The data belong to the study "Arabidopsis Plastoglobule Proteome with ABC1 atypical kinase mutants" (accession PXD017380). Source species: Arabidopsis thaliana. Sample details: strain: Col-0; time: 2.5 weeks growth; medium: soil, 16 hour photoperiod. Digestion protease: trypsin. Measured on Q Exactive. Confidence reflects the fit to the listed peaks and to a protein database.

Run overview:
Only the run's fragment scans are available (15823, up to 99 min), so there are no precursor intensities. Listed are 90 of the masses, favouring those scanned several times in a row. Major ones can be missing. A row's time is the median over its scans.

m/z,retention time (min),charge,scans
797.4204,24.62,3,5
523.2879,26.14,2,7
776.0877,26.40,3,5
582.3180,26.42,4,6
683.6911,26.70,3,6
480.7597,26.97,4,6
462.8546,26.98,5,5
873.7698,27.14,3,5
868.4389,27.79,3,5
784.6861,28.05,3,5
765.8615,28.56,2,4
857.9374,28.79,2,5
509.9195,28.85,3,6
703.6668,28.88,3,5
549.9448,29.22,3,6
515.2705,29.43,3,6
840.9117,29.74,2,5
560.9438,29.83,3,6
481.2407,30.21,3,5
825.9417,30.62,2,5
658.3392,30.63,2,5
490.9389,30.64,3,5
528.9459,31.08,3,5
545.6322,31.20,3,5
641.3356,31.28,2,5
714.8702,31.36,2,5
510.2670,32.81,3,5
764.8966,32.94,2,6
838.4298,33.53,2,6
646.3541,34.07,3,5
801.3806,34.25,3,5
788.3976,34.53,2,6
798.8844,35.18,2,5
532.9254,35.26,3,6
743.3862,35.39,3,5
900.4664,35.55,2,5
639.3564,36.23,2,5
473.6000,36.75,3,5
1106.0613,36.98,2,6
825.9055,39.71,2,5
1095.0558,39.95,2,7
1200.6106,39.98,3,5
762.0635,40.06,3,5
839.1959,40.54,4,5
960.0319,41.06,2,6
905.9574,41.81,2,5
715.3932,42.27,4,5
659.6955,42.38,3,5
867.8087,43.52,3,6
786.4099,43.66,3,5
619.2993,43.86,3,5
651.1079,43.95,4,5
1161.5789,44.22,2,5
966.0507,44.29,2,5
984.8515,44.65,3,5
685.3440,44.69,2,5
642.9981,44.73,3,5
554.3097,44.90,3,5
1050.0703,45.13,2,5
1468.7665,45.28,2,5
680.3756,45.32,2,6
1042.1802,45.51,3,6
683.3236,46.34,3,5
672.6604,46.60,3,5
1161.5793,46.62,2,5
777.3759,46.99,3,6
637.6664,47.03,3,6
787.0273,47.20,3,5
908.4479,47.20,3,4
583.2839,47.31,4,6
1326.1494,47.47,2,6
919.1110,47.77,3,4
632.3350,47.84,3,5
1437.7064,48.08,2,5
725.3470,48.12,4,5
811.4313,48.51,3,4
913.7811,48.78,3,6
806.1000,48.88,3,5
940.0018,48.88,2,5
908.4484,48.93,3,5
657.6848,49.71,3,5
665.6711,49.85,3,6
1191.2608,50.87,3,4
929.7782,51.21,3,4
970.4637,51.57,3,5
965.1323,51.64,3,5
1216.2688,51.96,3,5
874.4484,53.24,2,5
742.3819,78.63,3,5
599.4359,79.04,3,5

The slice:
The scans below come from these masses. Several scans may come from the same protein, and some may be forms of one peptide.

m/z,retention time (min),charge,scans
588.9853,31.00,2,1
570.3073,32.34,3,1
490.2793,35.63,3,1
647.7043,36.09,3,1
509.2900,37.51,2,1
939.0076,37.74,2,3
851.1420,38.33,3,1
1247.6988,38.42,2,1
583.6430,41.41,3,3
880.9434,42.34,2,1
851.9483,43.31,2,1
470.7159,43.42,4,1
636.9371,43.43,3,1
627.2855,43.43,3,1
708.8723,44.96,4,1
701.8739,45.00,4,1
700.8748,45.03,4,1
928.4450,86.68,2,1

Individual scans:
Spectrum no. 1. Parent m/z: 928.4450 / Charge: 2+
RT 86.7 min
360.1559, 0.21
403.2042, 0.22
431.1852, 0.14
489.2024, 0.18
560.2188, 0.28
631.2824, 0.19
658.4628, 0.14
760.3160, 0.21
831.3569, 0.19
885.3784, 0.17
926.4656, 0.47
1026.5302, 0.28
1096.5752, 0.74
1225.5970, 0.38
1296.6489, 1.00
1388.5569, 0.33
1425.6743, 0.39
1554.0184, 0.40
Top candidate: APDFEAEAVFDQEFIK
Confidence in the match: 90%
Competing matches: none close
From: 2-Cys peroxiredoxin BAS1, chloroplastic (BAS1, Q96291) (or a close relative)
Marked peaks: 360.16 -> int(PDF); 431.19 -> b4; 489.20 -> int(PDFE); 631.28 -> b6; 760.32 -> b7; 831.36 -> b8; 926.47 -> y7; 1096.58 -> y9; 1225.60 -> y10; 1296.65 -> y11; 1425.67 -> y12

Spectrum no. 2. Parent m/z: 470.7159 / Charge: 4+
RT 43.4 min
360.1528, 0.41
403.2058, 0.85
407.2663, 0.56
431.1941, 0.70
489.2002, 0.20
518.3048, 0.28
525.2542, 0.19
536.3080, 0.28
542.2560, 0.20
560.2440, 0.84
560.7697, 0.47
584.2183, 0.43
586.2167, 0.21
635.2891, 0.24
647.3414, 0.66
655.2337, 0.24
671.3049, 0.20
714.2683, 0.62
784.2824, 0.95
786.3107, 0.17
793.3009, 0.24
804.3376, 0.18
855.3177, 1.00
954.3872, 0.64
Top candidate: APDFEAEAVFDQEFIK plus an aluminium ion in place of three protons (+23.958 Da), site not determined
Confidence in the match: 40%
Competing matches: none close
From: 2-Cys peroxiredoxin BAS1, chloroplastic (BAS1, Q96291) (or a close relative), if the peptide is right
Marked peaks: 407.27 -> y3; 431.19 -> b4; 489.20 -> int(PDFE); 518.30 -> y4-H2O; 536.31 -> y4; 560.24 -> b5; 647.34 -> y5-NH3; 784.28 -> b7; 855.32 -> b8; 954.39 -> b9

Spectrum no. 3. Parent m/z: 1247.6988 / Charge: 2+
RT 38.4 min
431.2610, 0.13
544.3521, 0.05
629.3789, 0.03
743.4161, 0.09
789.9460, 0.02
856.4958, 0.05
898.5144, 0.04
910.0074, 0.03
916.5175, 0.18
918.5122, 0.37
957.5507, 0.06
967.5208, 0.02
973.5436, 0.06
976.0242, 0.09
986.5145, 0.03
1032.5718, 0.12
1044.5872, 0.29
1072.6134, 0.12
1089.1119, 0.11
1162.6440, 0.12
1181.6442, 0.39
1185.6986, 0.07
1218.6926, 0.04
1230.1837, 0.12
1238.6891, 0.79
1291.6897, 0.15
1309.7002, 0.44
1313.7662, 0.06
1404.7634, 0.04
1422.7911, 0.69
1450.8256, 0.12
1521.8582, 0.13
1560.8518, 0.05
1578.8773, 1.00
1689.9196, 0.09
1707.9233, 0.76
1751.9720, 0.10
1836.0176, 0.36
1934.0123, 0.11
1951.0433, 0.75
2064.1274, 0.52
Top candidate: GLFIIDKEGVIQHSTINNLGIGR
Confidence in the match: 99%
Competing matches: none close
From: 2-Cys peroxiredoxin BAS1, chloroplastic (BAS1, Q96291) (or a close relative)
Marked peaks: 431.26 -> b4; 544.35 -> b5; 629.38 -> y6; 743.42 -> y7; 789.95 -> y15++; 856.50 -> y8; 898.51 -> b8-H2O; 910.01 -> y17-NH3++; 916.52 -> b8; 918.51 -> y17++; 957.55 -> y9; 967.52 -> y18-NH3++; 973.54 -> b9; 976.02 -> y18++; 1032.57 -> y19++; 1044.59 -> y10; 1072.61 -> b10; 1089.11 -> y20++; 1162.64 -> y21++; 1181.64 -> y11; 1185.70 -> b11; 1238.69 -> parent-H2O++; 1291.69 -> y12-H2O; 1309.70 -> y12; 1313.77 -> b12; 1404.76 -> y13-H2O; 1422.79 -> y13; 1450.83 -> b13; 1521.86 -> y14; 1560.85 -> y15-H2O; 1578.88 -> y15; 1689.92 -> y16-H2O; 1707.92 -> y16; 1751.97 -> b16; 1836.02 -> y17; 1934.01 -> y18-NH3; 1951.04 -> y18; 2064.13 -> y19

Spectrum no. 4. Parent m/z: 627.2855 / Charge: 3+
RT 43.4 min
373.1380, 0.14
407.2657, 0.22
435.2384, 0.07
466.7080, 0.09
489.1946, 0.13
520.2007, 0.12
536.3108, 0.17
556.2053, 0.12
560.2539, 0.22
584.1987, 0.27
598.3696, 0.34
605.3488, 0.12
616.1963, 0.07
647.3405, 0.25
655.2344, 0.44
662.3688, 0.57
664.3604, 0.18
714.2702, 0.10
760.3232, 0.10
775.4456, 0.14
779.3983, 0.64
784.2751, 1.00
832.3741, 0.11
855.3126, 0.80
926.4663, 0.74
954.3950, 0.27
Against scan 1, this peptide measures about 23.96 Da heavier. Shared peaks include that scan's y7. Moved by the same mass: scan 1's b6 to 655.23, b7 to 784.28, b8 to 855.31.
Top candidate: APDFEAEAVFDQEFIK with an aluminium ion in place of three protons (+23.958 Da); the site is not settled
Confidence in the match: 90%
Competing matches: none close
From: 2-Cys peroxiredoxin BAS1, chloroplastic (BAS1, Q96291) (or a close relative)
Marked peaks: 373.14 -> int(DQE); 407.27 -> y3; 536.31 -> y4; 556.21 -> a5; 584.20 -> b5; 647.34 -> y5-NH3; 655.23 -> b6; 664.36 -> y5; 779.40 -> y6; 784.28 -> b7; 855.31 -> b8; 926.47 -> y7; 954.40 -> b9

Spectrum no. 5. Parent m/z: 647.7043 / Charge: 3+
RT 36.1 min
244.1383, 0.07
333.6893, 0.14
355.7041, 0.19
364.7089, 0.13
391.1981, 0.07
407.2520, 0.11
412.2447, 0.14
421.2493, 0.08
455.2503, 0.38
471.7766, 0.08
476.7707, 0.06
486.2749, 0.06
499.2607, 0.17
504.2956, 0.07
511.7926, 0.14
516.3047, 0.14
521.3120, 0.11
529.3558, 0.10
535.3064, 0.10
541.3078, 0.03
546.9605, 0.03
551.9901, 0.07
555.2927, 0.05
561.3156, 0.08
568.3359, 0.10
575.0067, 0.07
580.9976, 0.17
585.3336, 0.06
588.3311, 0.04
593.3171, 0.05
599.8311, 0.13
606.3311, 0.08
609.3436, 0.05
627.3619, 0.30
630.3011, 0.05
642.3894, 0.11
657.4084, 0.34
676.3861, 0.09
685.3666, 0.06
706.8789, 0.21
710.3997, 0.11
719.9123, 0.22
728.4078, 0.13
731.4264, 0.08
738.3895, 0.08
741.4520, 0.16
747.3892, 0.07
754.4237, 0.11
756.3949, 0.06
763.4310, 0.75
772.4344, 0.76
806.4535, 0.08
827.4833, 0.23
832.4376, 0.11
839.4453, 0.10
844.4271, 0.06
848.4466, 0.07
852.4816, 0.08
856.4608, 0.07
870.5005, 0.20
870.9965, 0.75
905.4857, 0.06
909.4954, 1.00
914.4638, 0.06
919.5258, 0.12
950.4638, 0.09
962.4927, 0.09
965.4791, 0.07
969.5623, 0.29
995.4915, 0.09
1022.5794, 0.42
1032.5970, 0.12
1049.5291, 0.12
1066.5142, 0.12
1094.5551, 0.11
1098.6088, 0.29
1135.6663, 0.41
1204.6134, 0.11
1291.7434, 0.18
Top candidate: SISKSFGVLIHDQGIALR
Confidence in the match: 99%
Competing matches: none close
From: 2-Cys peroxiredoxin BAS1, chloroplastic (BAS1, Q96291)
Marked peaks: 391.20 -> int(SFGV); 455.25 -> y8++; 511.79 -> y9++; 529.36 -> y5; 551.99 -> y15+++; 568.34 -> y10++; 581.00 -> y16+++; 585.33 -> b11++; 657.41 -> y6; 706.88 -> b13++; 719.91 -> y13++; 754.42 -> y7-H2O; 763.43 -> y14++; 772.43 -> y7; 806.45 -> b8; 827.48 -> y15++; 871.00 -> y16++; 909.50 -> y8; 919.53 -> b9; 1022.58 -> y9; 1032.60 -> b10; 1135.67 -> y10; 1291.74 -> y12

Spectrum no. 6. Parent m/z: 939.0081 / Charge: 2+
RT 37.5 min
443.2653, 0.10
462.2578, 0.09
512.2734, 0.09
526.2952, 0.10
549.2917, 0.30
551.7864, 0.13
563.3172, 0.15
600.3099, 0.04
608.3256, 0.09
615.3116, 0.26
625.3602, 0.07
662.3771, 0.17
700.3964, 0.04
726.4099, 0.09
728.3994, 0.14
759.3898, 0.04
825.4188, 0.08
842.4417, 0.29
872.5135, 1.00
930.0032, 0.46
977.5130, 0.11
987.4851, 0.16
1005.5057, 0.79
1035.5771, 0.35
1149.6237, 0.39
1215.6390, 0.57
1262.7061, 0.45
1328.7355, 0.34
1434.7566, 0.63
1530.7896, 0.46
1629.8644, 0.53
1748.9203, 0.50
Top candidate: KSGGLGDLNYPLISDVTK
Confidence in the match: 99%
Competing matches: none close
From: 2-Cys peroxiredoxin BAS1, chloroplastic (BAS1, Q96291)
Marked peaks: 443.27 -> b5; 462.26 -> y4; 549.29 -> y5; 551.79 -> b11++; 608.33 -> b12++; 615.31 -> b7; 625.36 -> int(PLISDV); 662.38 -> y6; 728.40 -> b8; 825.42 -> b9-NH3; 842.44 -> b9; 872.51 -> y8; 930.00 -> parent-H2O++; 977.51 -> a10; 1005.51 -> b10; 1035.58 -> y9; 1149.62 -> y10; 1215.64 -> b12; 1262.71 -> y11; 1328.74 -> b13; 1434.76 -> y13; 1530.79 -> b15; 1629.86 -> b16; 1748.92 -> y17

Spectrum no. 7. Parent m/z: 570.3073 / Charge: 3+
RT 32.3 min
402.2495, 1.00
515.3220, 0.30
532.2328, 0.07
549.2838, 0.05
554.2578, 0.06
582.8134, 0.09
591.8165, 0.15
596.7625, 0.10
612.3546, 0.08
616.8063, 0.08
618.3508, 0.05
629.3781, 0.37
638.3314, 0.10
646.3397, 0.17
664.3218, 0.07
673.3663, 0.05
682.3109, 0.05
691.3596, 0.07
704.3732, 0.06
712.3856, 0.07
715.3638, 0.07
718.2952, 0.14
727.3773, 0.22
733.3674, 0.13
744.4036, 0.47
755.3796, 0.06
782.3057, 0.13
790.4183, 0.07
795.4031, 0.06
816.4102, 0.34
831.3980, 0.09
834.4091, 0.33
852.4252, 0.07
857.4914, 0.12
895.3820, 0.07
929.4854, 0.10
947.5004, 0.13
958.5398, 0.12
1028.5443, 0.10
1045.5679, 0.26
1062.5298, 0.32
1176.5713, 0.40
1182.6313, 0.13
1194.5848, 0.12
Top candidate: EGVIQHSTIN[+0.9840]NLGIGR
Confidence in the match: 99%
Competing matches: none close
From: 2-Cys peroxiredoxin BAS1, chloroplastic (BAS1, Q96291) (or a close relative)
Marked peaks: 402.25 -> y4; 515.32 -> y5; 582.81 -> y11-H2O++; 591.82 -> y11++; 612.35 -> y6-NH3; 629.38 -> y6; 646.34 -> b6-H2O; 712.39 -> y13++; 727.38 -> y7-NH3; 733.37 -> b7-H2O; 744.40 -> y7; 790.42 -> y15++; 834.41 -> b8-H2O; 852.43 -> b8; 857.49 -> y8; 947.50 -> b9-H2O; 958.54 -> y9; 1028.54 -> y10-NH3; 1045.57 -> y10; 1062.53 -> b10-H2O; 1176.57 -> b11-H2O; 1182.63 -> y11; 1194.58 -> b11

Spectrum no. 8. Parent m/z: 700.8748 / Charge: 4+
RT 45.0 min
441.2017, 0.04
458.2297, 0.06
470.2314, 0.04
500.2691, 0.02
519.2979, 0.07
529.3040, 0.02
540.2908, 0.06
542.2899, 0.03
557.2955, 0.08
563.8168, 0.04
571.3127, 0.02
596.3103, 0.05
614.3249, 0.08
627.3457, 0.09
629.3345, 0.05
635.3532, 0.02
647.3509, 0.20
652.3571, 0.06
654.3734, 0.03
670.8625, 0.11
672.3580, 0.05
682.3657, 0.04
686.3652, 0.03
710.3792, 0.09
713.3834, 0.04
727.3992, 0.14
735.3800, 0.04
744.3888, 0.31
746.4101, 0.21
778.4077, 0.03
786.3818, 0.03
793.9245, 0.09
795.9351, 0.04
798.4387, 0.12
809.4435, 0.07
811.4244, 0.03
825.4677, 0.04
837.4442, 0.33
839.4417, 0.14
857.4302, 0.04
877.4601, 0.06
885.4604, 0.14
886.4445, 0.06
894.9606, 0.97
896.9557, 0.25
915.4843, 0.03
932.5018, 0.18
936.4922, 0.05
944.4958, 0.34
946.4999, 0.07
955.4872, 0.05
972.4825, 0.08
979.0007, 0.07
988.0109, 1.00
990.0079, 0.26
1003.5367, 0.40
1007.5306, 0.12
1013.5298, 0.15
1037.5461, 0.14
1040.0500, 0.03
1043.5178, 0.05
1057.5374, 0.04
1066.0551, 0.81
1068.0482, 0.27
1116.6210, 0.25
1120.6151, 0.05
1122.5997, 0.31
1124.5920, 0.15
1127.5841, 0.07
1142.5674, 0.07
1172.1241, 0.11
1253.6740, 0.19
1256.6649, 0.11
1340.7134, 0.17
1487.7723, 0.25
Top candidate: LNTEVLGVSVDSVFSHLAWVQTDRK
Confidence in the match: 99%
Competing matches: none close
From: 2-Cys peroxiredoxin BAS1, chloroplastic (BAS1, Q96291) (or a close relative)
Marked peaks: 441.20 -> b4-NH3; 458.23 -> b4; 519.30 -> y4; 529.30 -> a5; 557.30 -> b5; 627.35 -> y10++; 629.33 -> y5-H2O; 647.35 -> y5; 670.86 -> y11++; 710.38 -> b7-NH3; 727.40 -> b7; 735.38 -> y12-H2O++; 744.39 -> y12++; 746.41 -> y6; 793.92 -> y13++; 809.44 -> b8-NH3; 837.44 -> y14++; 885.46 -> b24+++; 886.44 -> y15-NH3++; 894.96 -> y15++; 915.48 -> y7-NH3; 932.50 -> y7; 944.50 -> y16++; 979.00 -> y17-H2O++; 988.01 -> y17++; 1003.54 -> y8; 1037.55 -> y18++; 1057.54 -> y19-NH3++; 1066.06 -> y19++; 1116.62 -> y9; 1122.60 -> y20++; 1127.58 -> b11; 1172.12 -> y21++; 1253.67 -> y10; 1340.71 -> y11; 1487.77 -> y12

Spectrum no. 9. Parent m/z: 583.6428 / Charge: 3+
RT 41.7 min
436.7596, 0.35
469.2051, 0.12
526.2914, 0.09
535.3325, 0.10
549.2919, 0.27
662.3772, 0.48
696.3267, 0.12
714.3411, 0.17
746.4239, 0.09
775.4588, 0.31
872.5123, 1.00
Compared with scan 6, the neutral mass is about 128.10 Da lighter. The peaks in common include scan 6's y5, y6 and y8. Shifted by that mass: that scan's b9 to 714.34 (b8 here).
Top candidate: SGGLGDLNYPLISDVTK
Confidence in the match: 90%
Competing matches: none close
From: 2-Cys peroxiredoxin BAS1, chloroplastic (BAS1, Q96291)
Marked peaks: 436.76 -> y8++; 469.21 -> b6-H2O; 526.29 -> int(PLISD); 549.29 -> y5; 662.38 -> y6; 696.33 -> b8-H2O; 714.34 -> b8; 775.46 -> y7; 872.51 -> y8

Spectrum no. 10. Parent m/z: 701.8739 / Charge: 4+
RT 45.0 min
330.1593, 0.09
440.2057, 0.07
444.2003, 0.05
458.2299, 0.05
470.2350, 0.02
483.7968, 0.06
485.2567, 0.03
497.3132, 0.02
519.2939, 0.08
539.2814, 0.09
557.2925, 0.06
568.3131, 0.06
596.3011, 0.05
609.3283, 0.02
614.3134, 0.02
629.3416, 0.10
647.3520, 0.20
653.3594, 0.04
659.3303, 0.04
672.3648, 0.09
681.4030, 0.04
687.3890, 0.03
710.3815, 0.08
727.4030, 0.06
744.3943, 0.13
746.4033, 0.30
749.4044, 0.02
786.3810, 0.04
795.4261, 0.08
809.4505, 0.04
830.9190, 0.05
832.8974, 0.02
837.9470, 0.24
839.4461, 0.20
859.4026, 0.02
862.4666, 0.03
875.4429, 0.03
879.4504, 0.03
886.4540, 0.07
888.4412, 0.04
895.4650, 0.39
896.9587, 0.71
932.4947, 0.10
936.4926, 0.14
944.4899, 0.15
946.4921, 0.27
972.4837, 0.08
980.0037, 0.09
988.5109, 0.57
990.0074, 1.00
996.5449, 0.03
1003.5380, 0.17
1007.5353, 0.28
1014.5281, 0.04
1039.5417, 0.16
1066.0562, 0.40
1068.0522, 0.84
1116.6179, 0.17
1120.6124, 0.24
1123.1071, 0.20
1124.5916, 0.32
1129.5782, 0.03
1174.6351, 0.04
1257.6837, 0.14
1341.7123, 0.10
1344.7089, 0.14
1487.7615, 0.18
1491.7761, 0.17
Relative to scan 8, this peptide measures about 4.00 Da heavier. The peaks in common include that scan's b4, b5, b7, y4 and y5. Moved by the same mass, divided by the ion's charge: scan 8's y7 to 936.49, y8 to 1007.54, y9 to 1120.61, y10 to 1257.68, y10++ to 629.34.
Top candidate: LNTEVLGVSVDSVFSHLAW[+3.9949]VQTDRK
Confidence in the match: 85%
Competing matches: none close
From: 2-Cys peroxiredoxin BAS1, chloroplastic (BAS1, Q96291) (or a close relative)
Marked peaks: 458.23 -> b4; 485.26 -> int(FSHL); 519.29 -> y4; 539.28 -> b5-H2O; 557.29 -> b5; 629.34 -> y10++; 647.35 -> y5; 653.36 -> b6-NH3; 710.38 -> b7-NH3; 727.40 -> b7; 809.45 -> b8-NH3; 830.92 -> y14-NH3++; 839.45 -> y14++; 888.44 -> y15-NH3++; 896.96 -> y15++; 936.49 -> y7; 946.49 -> y16++; 990.01 -> y17++; 1007.54 -> y8; 1039.54 -> y18++; 1068.05 -> y19++; 1120.61 -> y9; 1124.59 -> y20++; 1257.68 -> y10; 1344.71 -> y11; 1491.78 -> y12

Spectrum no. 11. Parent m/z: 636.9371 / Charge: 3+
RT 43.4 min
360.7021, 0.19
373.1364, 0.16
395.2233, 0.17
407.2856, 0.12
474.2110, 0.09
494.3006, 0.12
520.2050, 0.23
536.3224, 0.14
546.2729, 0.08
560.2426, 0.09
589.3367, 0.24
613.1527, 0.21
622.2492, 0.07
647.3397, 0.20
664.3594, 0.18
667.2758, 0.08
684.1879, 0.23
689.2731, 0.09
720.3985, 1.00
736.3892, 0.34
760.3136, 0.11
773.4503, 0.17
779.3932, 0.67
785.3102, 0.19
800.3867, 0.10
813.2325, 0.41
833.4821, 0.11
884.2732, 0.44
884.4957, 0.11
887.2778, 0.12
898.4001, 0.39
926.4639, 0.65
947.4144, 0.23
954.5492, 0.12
Top candidate: APDFEAEAVFDQEFIK and an iron(III) ion in place of three protons (+52.911 Da), position not fixed by the fragments
Confidence in the match: 40%
Competing matches: none close
From: 2-Cys peroxiredoxin BAS1, chloroplastic (BAS1, Q96291) (or a close relative), if the peptide is right
Marked peaks: 373.14 -> int(DQE); 520.21 -> int(FDQE); 613.15 -> b5; 647.34 -> y5-NH3; 664.36 -> y5; 684.19 -> b6; 779.39 -> y6; 813.23 -> b7; 884.27 -> b8; 926.46 -> y7

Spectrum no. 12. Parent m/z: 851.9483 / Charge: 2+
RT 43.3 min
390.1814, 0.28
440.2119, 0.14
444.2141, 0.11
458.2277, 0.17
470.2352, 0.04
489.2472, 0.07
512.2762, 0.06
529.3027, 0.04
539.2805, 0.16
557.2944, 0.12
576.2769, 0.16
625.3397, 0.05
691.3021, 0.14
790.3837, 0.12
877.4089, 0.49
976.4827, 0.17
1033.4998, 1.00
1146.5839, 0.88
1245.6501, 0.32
Compared with scan 8, the neutral mass is about 1097.59 Da lighter. Recurring here: scan 8's b4 and b5. Shifted by that mass: scan 8's y12 to 390.18 (y3 here).
Top candidate: LNTEVLGVSVDSVFSH
Confidence in the match: 90%
Competing matches: none close
From: 2-Cys peroxiredoxin BAS1, chloroplastic (BAS1, Q96291) (or a close relative)
Marked peaks: 390.18 -> y3; 440.21 -> b4-H2O; 444.21 -> int(NTEV); 458.23 -> b4; 489.25 -> y4; 529.30 -> a5; 539.28 -> b5-H2O; 557.29 -> b5; 576.28 -> y5; 691.30 -> y6; 790.38 -> y7; 877.41 -> y8; 976.48 -> y9; 1033.50 -> y10; 1146.58 -> y11; 1245.65 -> y12

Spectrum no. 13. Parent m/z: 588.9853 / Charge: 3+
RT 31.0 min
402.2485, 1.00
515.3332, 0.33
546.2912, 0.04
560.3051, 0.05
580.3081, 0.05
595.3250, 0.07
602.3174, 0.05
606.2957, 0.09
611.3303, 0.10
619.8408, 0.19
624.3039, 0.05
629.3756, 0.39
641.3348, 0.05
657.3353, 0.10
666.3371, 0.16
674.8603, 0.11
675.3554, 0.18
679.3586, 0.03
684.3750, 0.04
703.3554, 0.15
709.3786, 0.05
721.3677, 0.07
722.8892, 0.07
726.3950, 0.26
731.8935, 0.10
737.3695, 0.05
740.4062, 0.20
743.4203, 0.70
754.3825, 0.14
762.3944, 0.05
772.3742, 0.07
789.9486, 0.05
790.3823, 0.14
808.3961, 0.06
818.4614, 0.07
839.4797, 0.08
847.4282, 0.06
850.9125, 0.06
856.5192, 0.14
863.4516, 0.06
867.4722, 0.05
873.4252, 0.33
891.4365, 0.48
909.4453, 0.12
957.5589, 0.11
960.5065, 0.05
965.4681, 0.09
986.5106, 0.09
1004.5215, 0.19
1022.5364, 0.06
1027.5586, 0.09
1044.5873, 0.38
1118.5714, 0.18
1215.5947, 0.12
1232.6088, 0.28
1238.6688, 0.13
Relative to scan 7, this peptide measures about 56.03 Da heavier. The peaks in common include scan 7's y4, y5 and y6. Moved by the same mass, divided by the ion's charge: that scan's y11 to 1238.67, y11++ to 619.84, y13++ to 740.41.
Top candidate: EGVIQH[+57.0215]STINNLGIGR
Confidence in the match: 90%
Competing matches: none close
From: 2-Cys peroxiredoxin BAS1, chloroplastic (BAS1, Q96291) (or a close relative)
Marked peaks: 402.25 -> y4; 515.33 -> y5; 611.33 -> y11-NH3++; 619.84 -> y11++; 629.38 -> y6; 674.86 -> y12-H2O++; 675.36 -> y12-NH3++; 703.36 -> b6-H2O; 721.37 -> b6; 726.40 -> y7-NH3; 731.89 -> y13-NH3++; 740.41 -> y13++; 743.42 -> y7; 789.95 -> y14++; 790.38 -> b7-H2O; 808.40 -> b7; 818.46 -> y15++; 839.48 -> y8-NH3; 856.52 -> y8; 891.44 -> b8-H2O; 909.45 -> b8; 957.56 -> y9; 1004.52 -> b9-H2O; 1022.54 -> b9; 1027.56 -> y10-NH3; 1044.59 -> y10; 1118.57 -> b10-H2O; 1232.61 -> b11-H2O; 1238.67 -> y11

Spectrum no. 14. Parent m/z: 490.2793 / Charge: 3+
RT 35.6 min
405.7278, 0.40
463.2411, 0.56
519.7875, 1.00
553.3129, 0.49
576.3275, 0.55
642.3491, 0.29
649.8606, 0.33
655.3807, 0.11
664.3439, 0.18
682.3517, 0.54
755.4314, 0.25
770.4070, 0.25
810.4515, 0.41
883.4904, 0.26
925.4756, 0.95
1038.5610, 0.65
Relative to scan 3, the neutral mass is about 1025.57 Da lighter. Shifted by that mass, divided by the ion's charge: that scan's y15 to 553.31 (y5 here), y16 to 682.35 (y6 here), y17 to 810.45 (y7 here), y17++ to 405.73 (y7++ here), y18 to 925.48 (y8 here).
Top candidate: GLFIIDKEGVIQH
Confidence in the match: 99%
Competing matches: none close
From: 2-Cys peroxiredoxin BAS1, chloroplastic (BAS1, Q96291) (or a close relative)
Marked peaks: 405.73 -> y7++; 463.24 -> y8++; 519.79 -> y9++; 553.31 -> y5; 576.33 -> y10++; 649.86 -> y11++; 664.34 -> y6-H2O; 682.35 -> y6; 810.45 -> y7; 925.48 -> y8; 1038.56 -> y9

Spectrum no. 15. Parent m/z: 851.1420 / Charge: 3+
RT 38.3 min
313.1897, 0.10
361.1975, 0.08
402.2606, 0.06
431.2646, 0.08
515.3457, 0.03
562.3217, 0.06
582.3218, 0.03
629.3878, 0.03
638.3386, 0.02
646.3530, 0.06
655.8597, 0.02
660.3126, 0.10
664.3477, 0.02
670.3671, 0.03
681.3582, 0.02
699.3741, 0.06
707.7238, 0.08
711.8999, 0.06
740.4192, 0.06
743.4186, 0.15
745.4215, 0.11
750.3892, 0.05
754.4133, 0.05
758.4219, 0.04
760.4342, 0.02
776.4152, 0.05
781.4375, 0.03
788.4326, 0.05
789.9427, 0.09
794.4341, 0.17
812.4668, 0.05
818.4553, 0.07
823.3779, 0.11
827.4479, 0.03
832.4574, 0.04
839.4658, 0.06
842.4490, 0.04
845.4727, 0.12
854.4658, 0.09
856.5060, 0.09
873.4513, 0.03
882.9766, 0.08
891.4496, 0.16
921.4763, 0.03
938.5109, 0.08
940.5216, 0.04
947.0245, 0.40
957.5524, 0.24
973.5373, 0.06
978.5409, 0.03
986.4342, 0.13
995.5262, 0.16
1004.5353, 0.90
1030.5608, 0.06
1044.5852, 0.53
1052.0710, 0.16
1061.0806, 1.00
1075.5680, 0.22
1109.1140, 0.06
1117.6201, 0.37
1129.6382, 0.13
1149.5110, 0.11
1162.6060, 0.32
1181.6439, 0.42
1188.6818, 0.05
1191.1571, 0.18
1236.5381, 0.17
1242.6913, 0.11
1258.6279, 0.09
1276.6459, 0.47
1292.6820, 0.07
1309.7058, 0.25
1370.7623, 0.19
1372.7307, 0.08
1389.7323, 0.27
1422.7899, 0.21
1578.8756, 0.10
Relative to scan 3, this peptide measures about 57.02 Da heavier. The peaks in common include scan 3's y8, y9, y10, y11, y12, y13, y15 and y15++. Shifted by that mass, divided by the ion's charge: scan 3's b8 to 973.54, b9 to 1030.56, b10 to 1129.64, b12 to 1370.76, y17++ to 947.02.
Top candidate: GLFIIDK[+57.0215]EGVIQHSTINNLGIGR
Confidence in the match: 65%
Competing matches: GLFIIDKE[+57.0215]GVIQHSTINNLGIGR, 10%
Too few site-determining ions to place the modification firmly.
From: 2-Cys peroxiredoxin BAS1, chloroplastic (BAS1, Q96291) (or a close relative), if the peptide is right
Marked peaks for the first candidate: 431.26 -> b4; 582.32 -> y11-H2O++; 646.35 -> y12-H2O++; 711.90 -> y13++; 743.42 -> y7; 745.42 -> b13-H2O++; 754.41 -> b13++; 781.44 -> y15-NH3++; 789.94 -> y15++; 794.43 -> y21+++; 845.47 -> parent-NH3+++; 854.47 -> y16++; 856.51 -> y8; 938.51 -> y17-NH3++; 940.52 -> y9-NH3; 947.02 -> y17++; 957.55 -> y9; 973.54 -> b8; 995.53 -> y18-H2O++; 1004.54 -> y18++; 1030.56 -> b9; 1044.59 -> y10; 1052.07 -> y19-H2O++; 1061.08 -> y19++; 1109.11 -> y20-NH3++; 1117.62 -> y20++; 1129.64 -> b10; 1181.64 -> y11; 1191.16 -> y21++; 1292.68 -> y12-NH3; 1309.71 -> y12; 1370.76 -> b12; 1422.79 -> y13; 1578.88 -> y15

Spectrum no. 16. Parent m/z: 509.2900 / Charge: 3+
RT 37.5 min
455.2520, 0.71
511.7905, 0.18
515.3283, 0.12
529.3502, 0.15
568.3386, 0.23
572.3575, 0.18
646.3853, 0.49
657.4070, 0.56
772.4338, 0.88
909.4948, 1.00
Relative to scan 5, this peptide measures about 415.24 Da lighter. Shared peaks include that scan's y5, y6, y7, y8, y8++, y9++ and y10++.
Top candidate: SFGVLIHDQGIALR
Confidence in the match: 99%
Competing matches: none close
From: 2-Cys peroxiredoxin BAS1, chloroplastic (BAS1, Q96291)
Marked peaks: 455.25 -> y8++; 511.79 -> y9++; 529.35 -> y5; 568.34 -> y10++; 646.39 -> y12++; 657.41 -> y6; 772.43 -> y7; 909.49 -> y8

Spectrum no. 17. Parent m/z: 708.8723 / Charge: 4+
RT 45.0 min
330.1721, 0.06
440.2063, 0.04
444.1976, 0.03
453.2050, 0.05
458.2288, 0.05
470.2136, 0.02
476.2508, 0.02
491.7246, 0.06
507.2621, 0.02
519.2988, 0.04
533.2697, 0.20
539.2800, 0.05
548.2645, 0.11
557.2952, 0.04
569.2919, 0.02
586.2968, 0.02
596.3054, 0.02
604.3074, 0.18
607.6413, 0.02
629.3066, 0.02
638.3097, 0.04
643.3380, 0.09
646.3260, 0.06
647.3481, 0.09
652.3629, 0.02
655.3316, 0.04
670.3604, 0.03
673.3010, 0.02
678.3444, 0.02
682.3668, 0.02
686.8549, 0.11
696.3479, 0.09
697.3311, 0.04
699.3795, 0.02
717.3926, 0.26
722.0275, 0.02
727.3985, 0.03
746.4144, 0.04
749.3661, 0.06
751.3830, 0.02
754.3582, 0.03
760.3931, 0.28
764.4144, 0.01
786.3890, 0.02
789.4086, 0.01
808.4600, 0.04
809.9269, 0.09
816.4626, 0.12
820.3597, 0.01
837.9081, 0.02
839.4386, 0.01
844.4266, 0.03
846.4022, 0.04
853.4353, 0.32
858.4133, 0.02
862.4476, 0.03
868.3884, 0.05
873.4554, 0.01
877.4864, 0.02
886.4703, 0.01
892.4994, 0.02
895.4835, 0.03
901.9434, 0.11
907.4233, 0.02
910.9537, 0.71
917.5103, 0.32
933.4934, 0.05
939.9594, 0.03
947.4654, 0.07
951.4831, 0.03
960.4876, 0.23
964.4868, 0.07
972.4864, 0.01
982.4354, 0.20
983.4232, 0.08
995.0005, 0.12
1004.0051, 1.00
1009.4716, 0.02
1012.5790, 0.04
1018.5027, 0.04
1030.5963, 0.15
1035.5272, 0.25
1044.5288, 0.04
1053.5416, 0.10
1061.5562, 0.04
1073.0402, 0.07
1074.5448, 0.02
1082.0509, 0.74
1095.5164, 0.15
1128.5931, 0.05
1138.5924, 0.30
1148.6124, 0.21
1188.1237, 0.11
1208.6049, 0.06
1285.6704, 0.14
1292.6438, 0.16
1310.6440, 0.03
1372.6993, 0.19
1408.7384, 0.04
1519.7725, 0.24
Against scan 8, the neutral mass is about 31.99 Da heavier. The peaks in common include that scan's b4, b5, b7, y4, y5 and y6. Moved by the same mass, divided by the ion's charge: that scan's y7 to 964.49, y8 to 1035.53, y9 to 1148.61, y10 to 1285.67, y10++ to 643.34.
Top candidate: LNTEVLGVSVDSVFSHLAW[+31.9898]VQTDRK
Confidence in the match: 90%
Competing matches: none close
From: 2-Cys peroxiredoxin BAS1, chloroplastic (BAS1, Q96291) (or a close relative)
Marked peaks: 458.23 -> b4; 507.26 -> y12+++; 519.30 -> y4; 539.28 -> b5-H2O; 557.30 -> b5; 569.29 -> y14+++; 607.64 -> y15+++; 643.34 -> y10++; 647.35 -> y5; 652.36 -> b6-H2O; 678.34 -> y11-NH3++; 686.85 -> y11++; 727.40 -> b7; 746.41 -> y6; 751.38 -> y12-H2O++; 760.39 -> y12++; 808.46 -> b8-H2O; 809.93 -> y13++; 844.43 -> y14-H2O++; 853.44 -> y14++; 895.48 -> b9-H2O; 901.94 -> y15-H2O++; 910.95 -> y15++; 947.47 -> y7-NH3; 951.48 -> y16-H2O++; 960.49 -> y16++; 964.49 -> y7; 995.00 -> y17-H2O++; 1004.01 -> y17++; 1012.58 -> b10; 1018.50 -> y8-NH3; 1035.53 -> y8; 1044.53 -> y18-H2O++; 1053.54 -> y18++; 1073.04 -> y19-H2O++; 1082.05 -> y19++; 1138.59 -> y20++; 1148.61 -> y9; 1188.12 -> y21++; 1285.67 -> y10; 1372.70 -> y11; 1519.77 -> y12

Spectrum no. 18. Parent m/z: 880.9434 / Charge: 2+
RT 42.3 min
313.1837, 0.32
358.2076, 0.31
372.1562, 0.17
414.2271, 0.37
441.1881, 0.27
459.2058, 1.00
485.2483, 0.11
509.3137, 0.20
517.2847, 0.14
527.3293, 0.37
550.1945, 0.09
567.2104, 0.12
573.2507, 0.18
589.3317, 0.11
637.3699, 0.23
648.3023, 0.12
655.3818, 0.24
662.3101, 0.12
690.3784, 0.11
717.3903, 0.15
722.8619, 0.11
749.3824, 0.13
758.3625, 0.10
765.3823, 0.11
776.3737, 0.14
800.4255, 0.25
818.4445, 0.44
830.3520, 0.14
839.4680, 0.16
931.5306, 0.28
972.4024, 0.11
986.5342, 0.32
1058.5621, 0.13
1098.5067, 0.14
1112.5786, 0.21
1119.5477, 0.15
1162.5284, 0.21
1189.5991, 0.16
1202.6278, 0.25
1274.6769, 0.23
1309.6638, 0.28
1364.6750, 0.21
Top candidate: TLQALQYIQENPDEV
Confidence in the match: 90%
Competing matches: none close
From: 2-Cys peroxiredoxin BAS1, chloroplastic (BAS1, Q96291)
Marked peaks: 414.23 -> b4; 459.21 -> y4; 509.31 -> b5-H2O; 573.25 -> y5; 637.37 -> b6-H2O; 655.38 -> b6; 800.43 -> b7-H2O; 818.44 -> b7; 830.35 -> y7; 931.53 -> b8

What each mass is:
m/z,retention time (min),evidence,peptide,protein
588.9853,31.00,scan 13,EGVIQH[+57.0215]STINNLGIGR,BAS1 (or a close relative)
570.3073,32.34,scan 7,EGVIQHSTIN[+0.9840]NLGIGR,BAS1 (or a close relative)
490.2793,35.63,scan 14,GLFIIDKEGVIQH,BAS1 (or a close relative)
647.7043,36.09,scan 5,SISKSFGVLIHDQGIALR,BAS1
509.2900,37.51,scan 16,SFGVLIHDQGIALR,BAS1
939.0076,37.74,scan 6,KSGGLGDLNYPLISDVTK,BAS1
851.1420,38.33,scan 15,GLFIIDK[+57.0215]EGVIQHSTINNLGIGR (uncertain),"BAS1 (or a close relative), if the peptide is right"
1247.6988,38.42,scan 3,GLFIIDKEGVIQHSTINNLGIGR,BAS1 (or a close relative)
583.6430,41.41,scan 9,SGGLGDLNYPLISDVTK,BAS1
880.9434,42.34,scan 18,TLQALQYIQENPDEV,BAS1
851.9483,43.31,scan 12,LNTEVLGVSVDSVFSH,BAS1 (or a close relative)
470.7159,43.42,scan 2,"APDFEAEAVFDQEFIK and an aluminium ion in place of three protons (+23.958 Da), position not fixed by the fragments (only a guess)","BAS1 (or a close relative), if the peptide is right"
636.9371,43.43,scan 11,APDFEAEAVFDQEFIK + an iron(III) ion in place of three protons (+52.911 Da) (site open) (only a guess),"BAS1 (or a close relative), if the peptide is right"
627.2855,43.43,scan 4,"APDFEAEAVFDQEFIK and an aluminium ion in place of three protons (+23.958 Da), position not fixed by the fragments",BAS1 (or a close relative)
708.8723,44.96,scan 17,LNTEVLGVSVDSVFSHLAW[+31.9898]VQTDRK,BAS1 (or a close relative)
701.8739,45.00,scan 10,LNTEVLGVSVDSVFSHLAW[+3.9949]VQTDRK,BAS1 (or a close relative)
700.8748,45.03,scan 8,LNTEVLGVSVDSVFSHLAWVQTDRK,BAS1 (or a close relative)
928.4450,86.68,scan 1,APDFEAEAVFDQEFIK,BAS1 (or a close relative)

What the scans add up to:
- Scans 1, 3, 4, 5, 6, 7, 8, 9, 10, 12, 13, 14, 16, 17 and 18: 11 peptides of 2-Cys peroxiredoxin BAS1, chloroplastic (BAS1, Q96291). These scans cover residues 79-94, 136-218 and 226-240 of its 266 residues. 6 of the peptides could also come from a close relative. Scans 2, 11 and 15 may belong here too.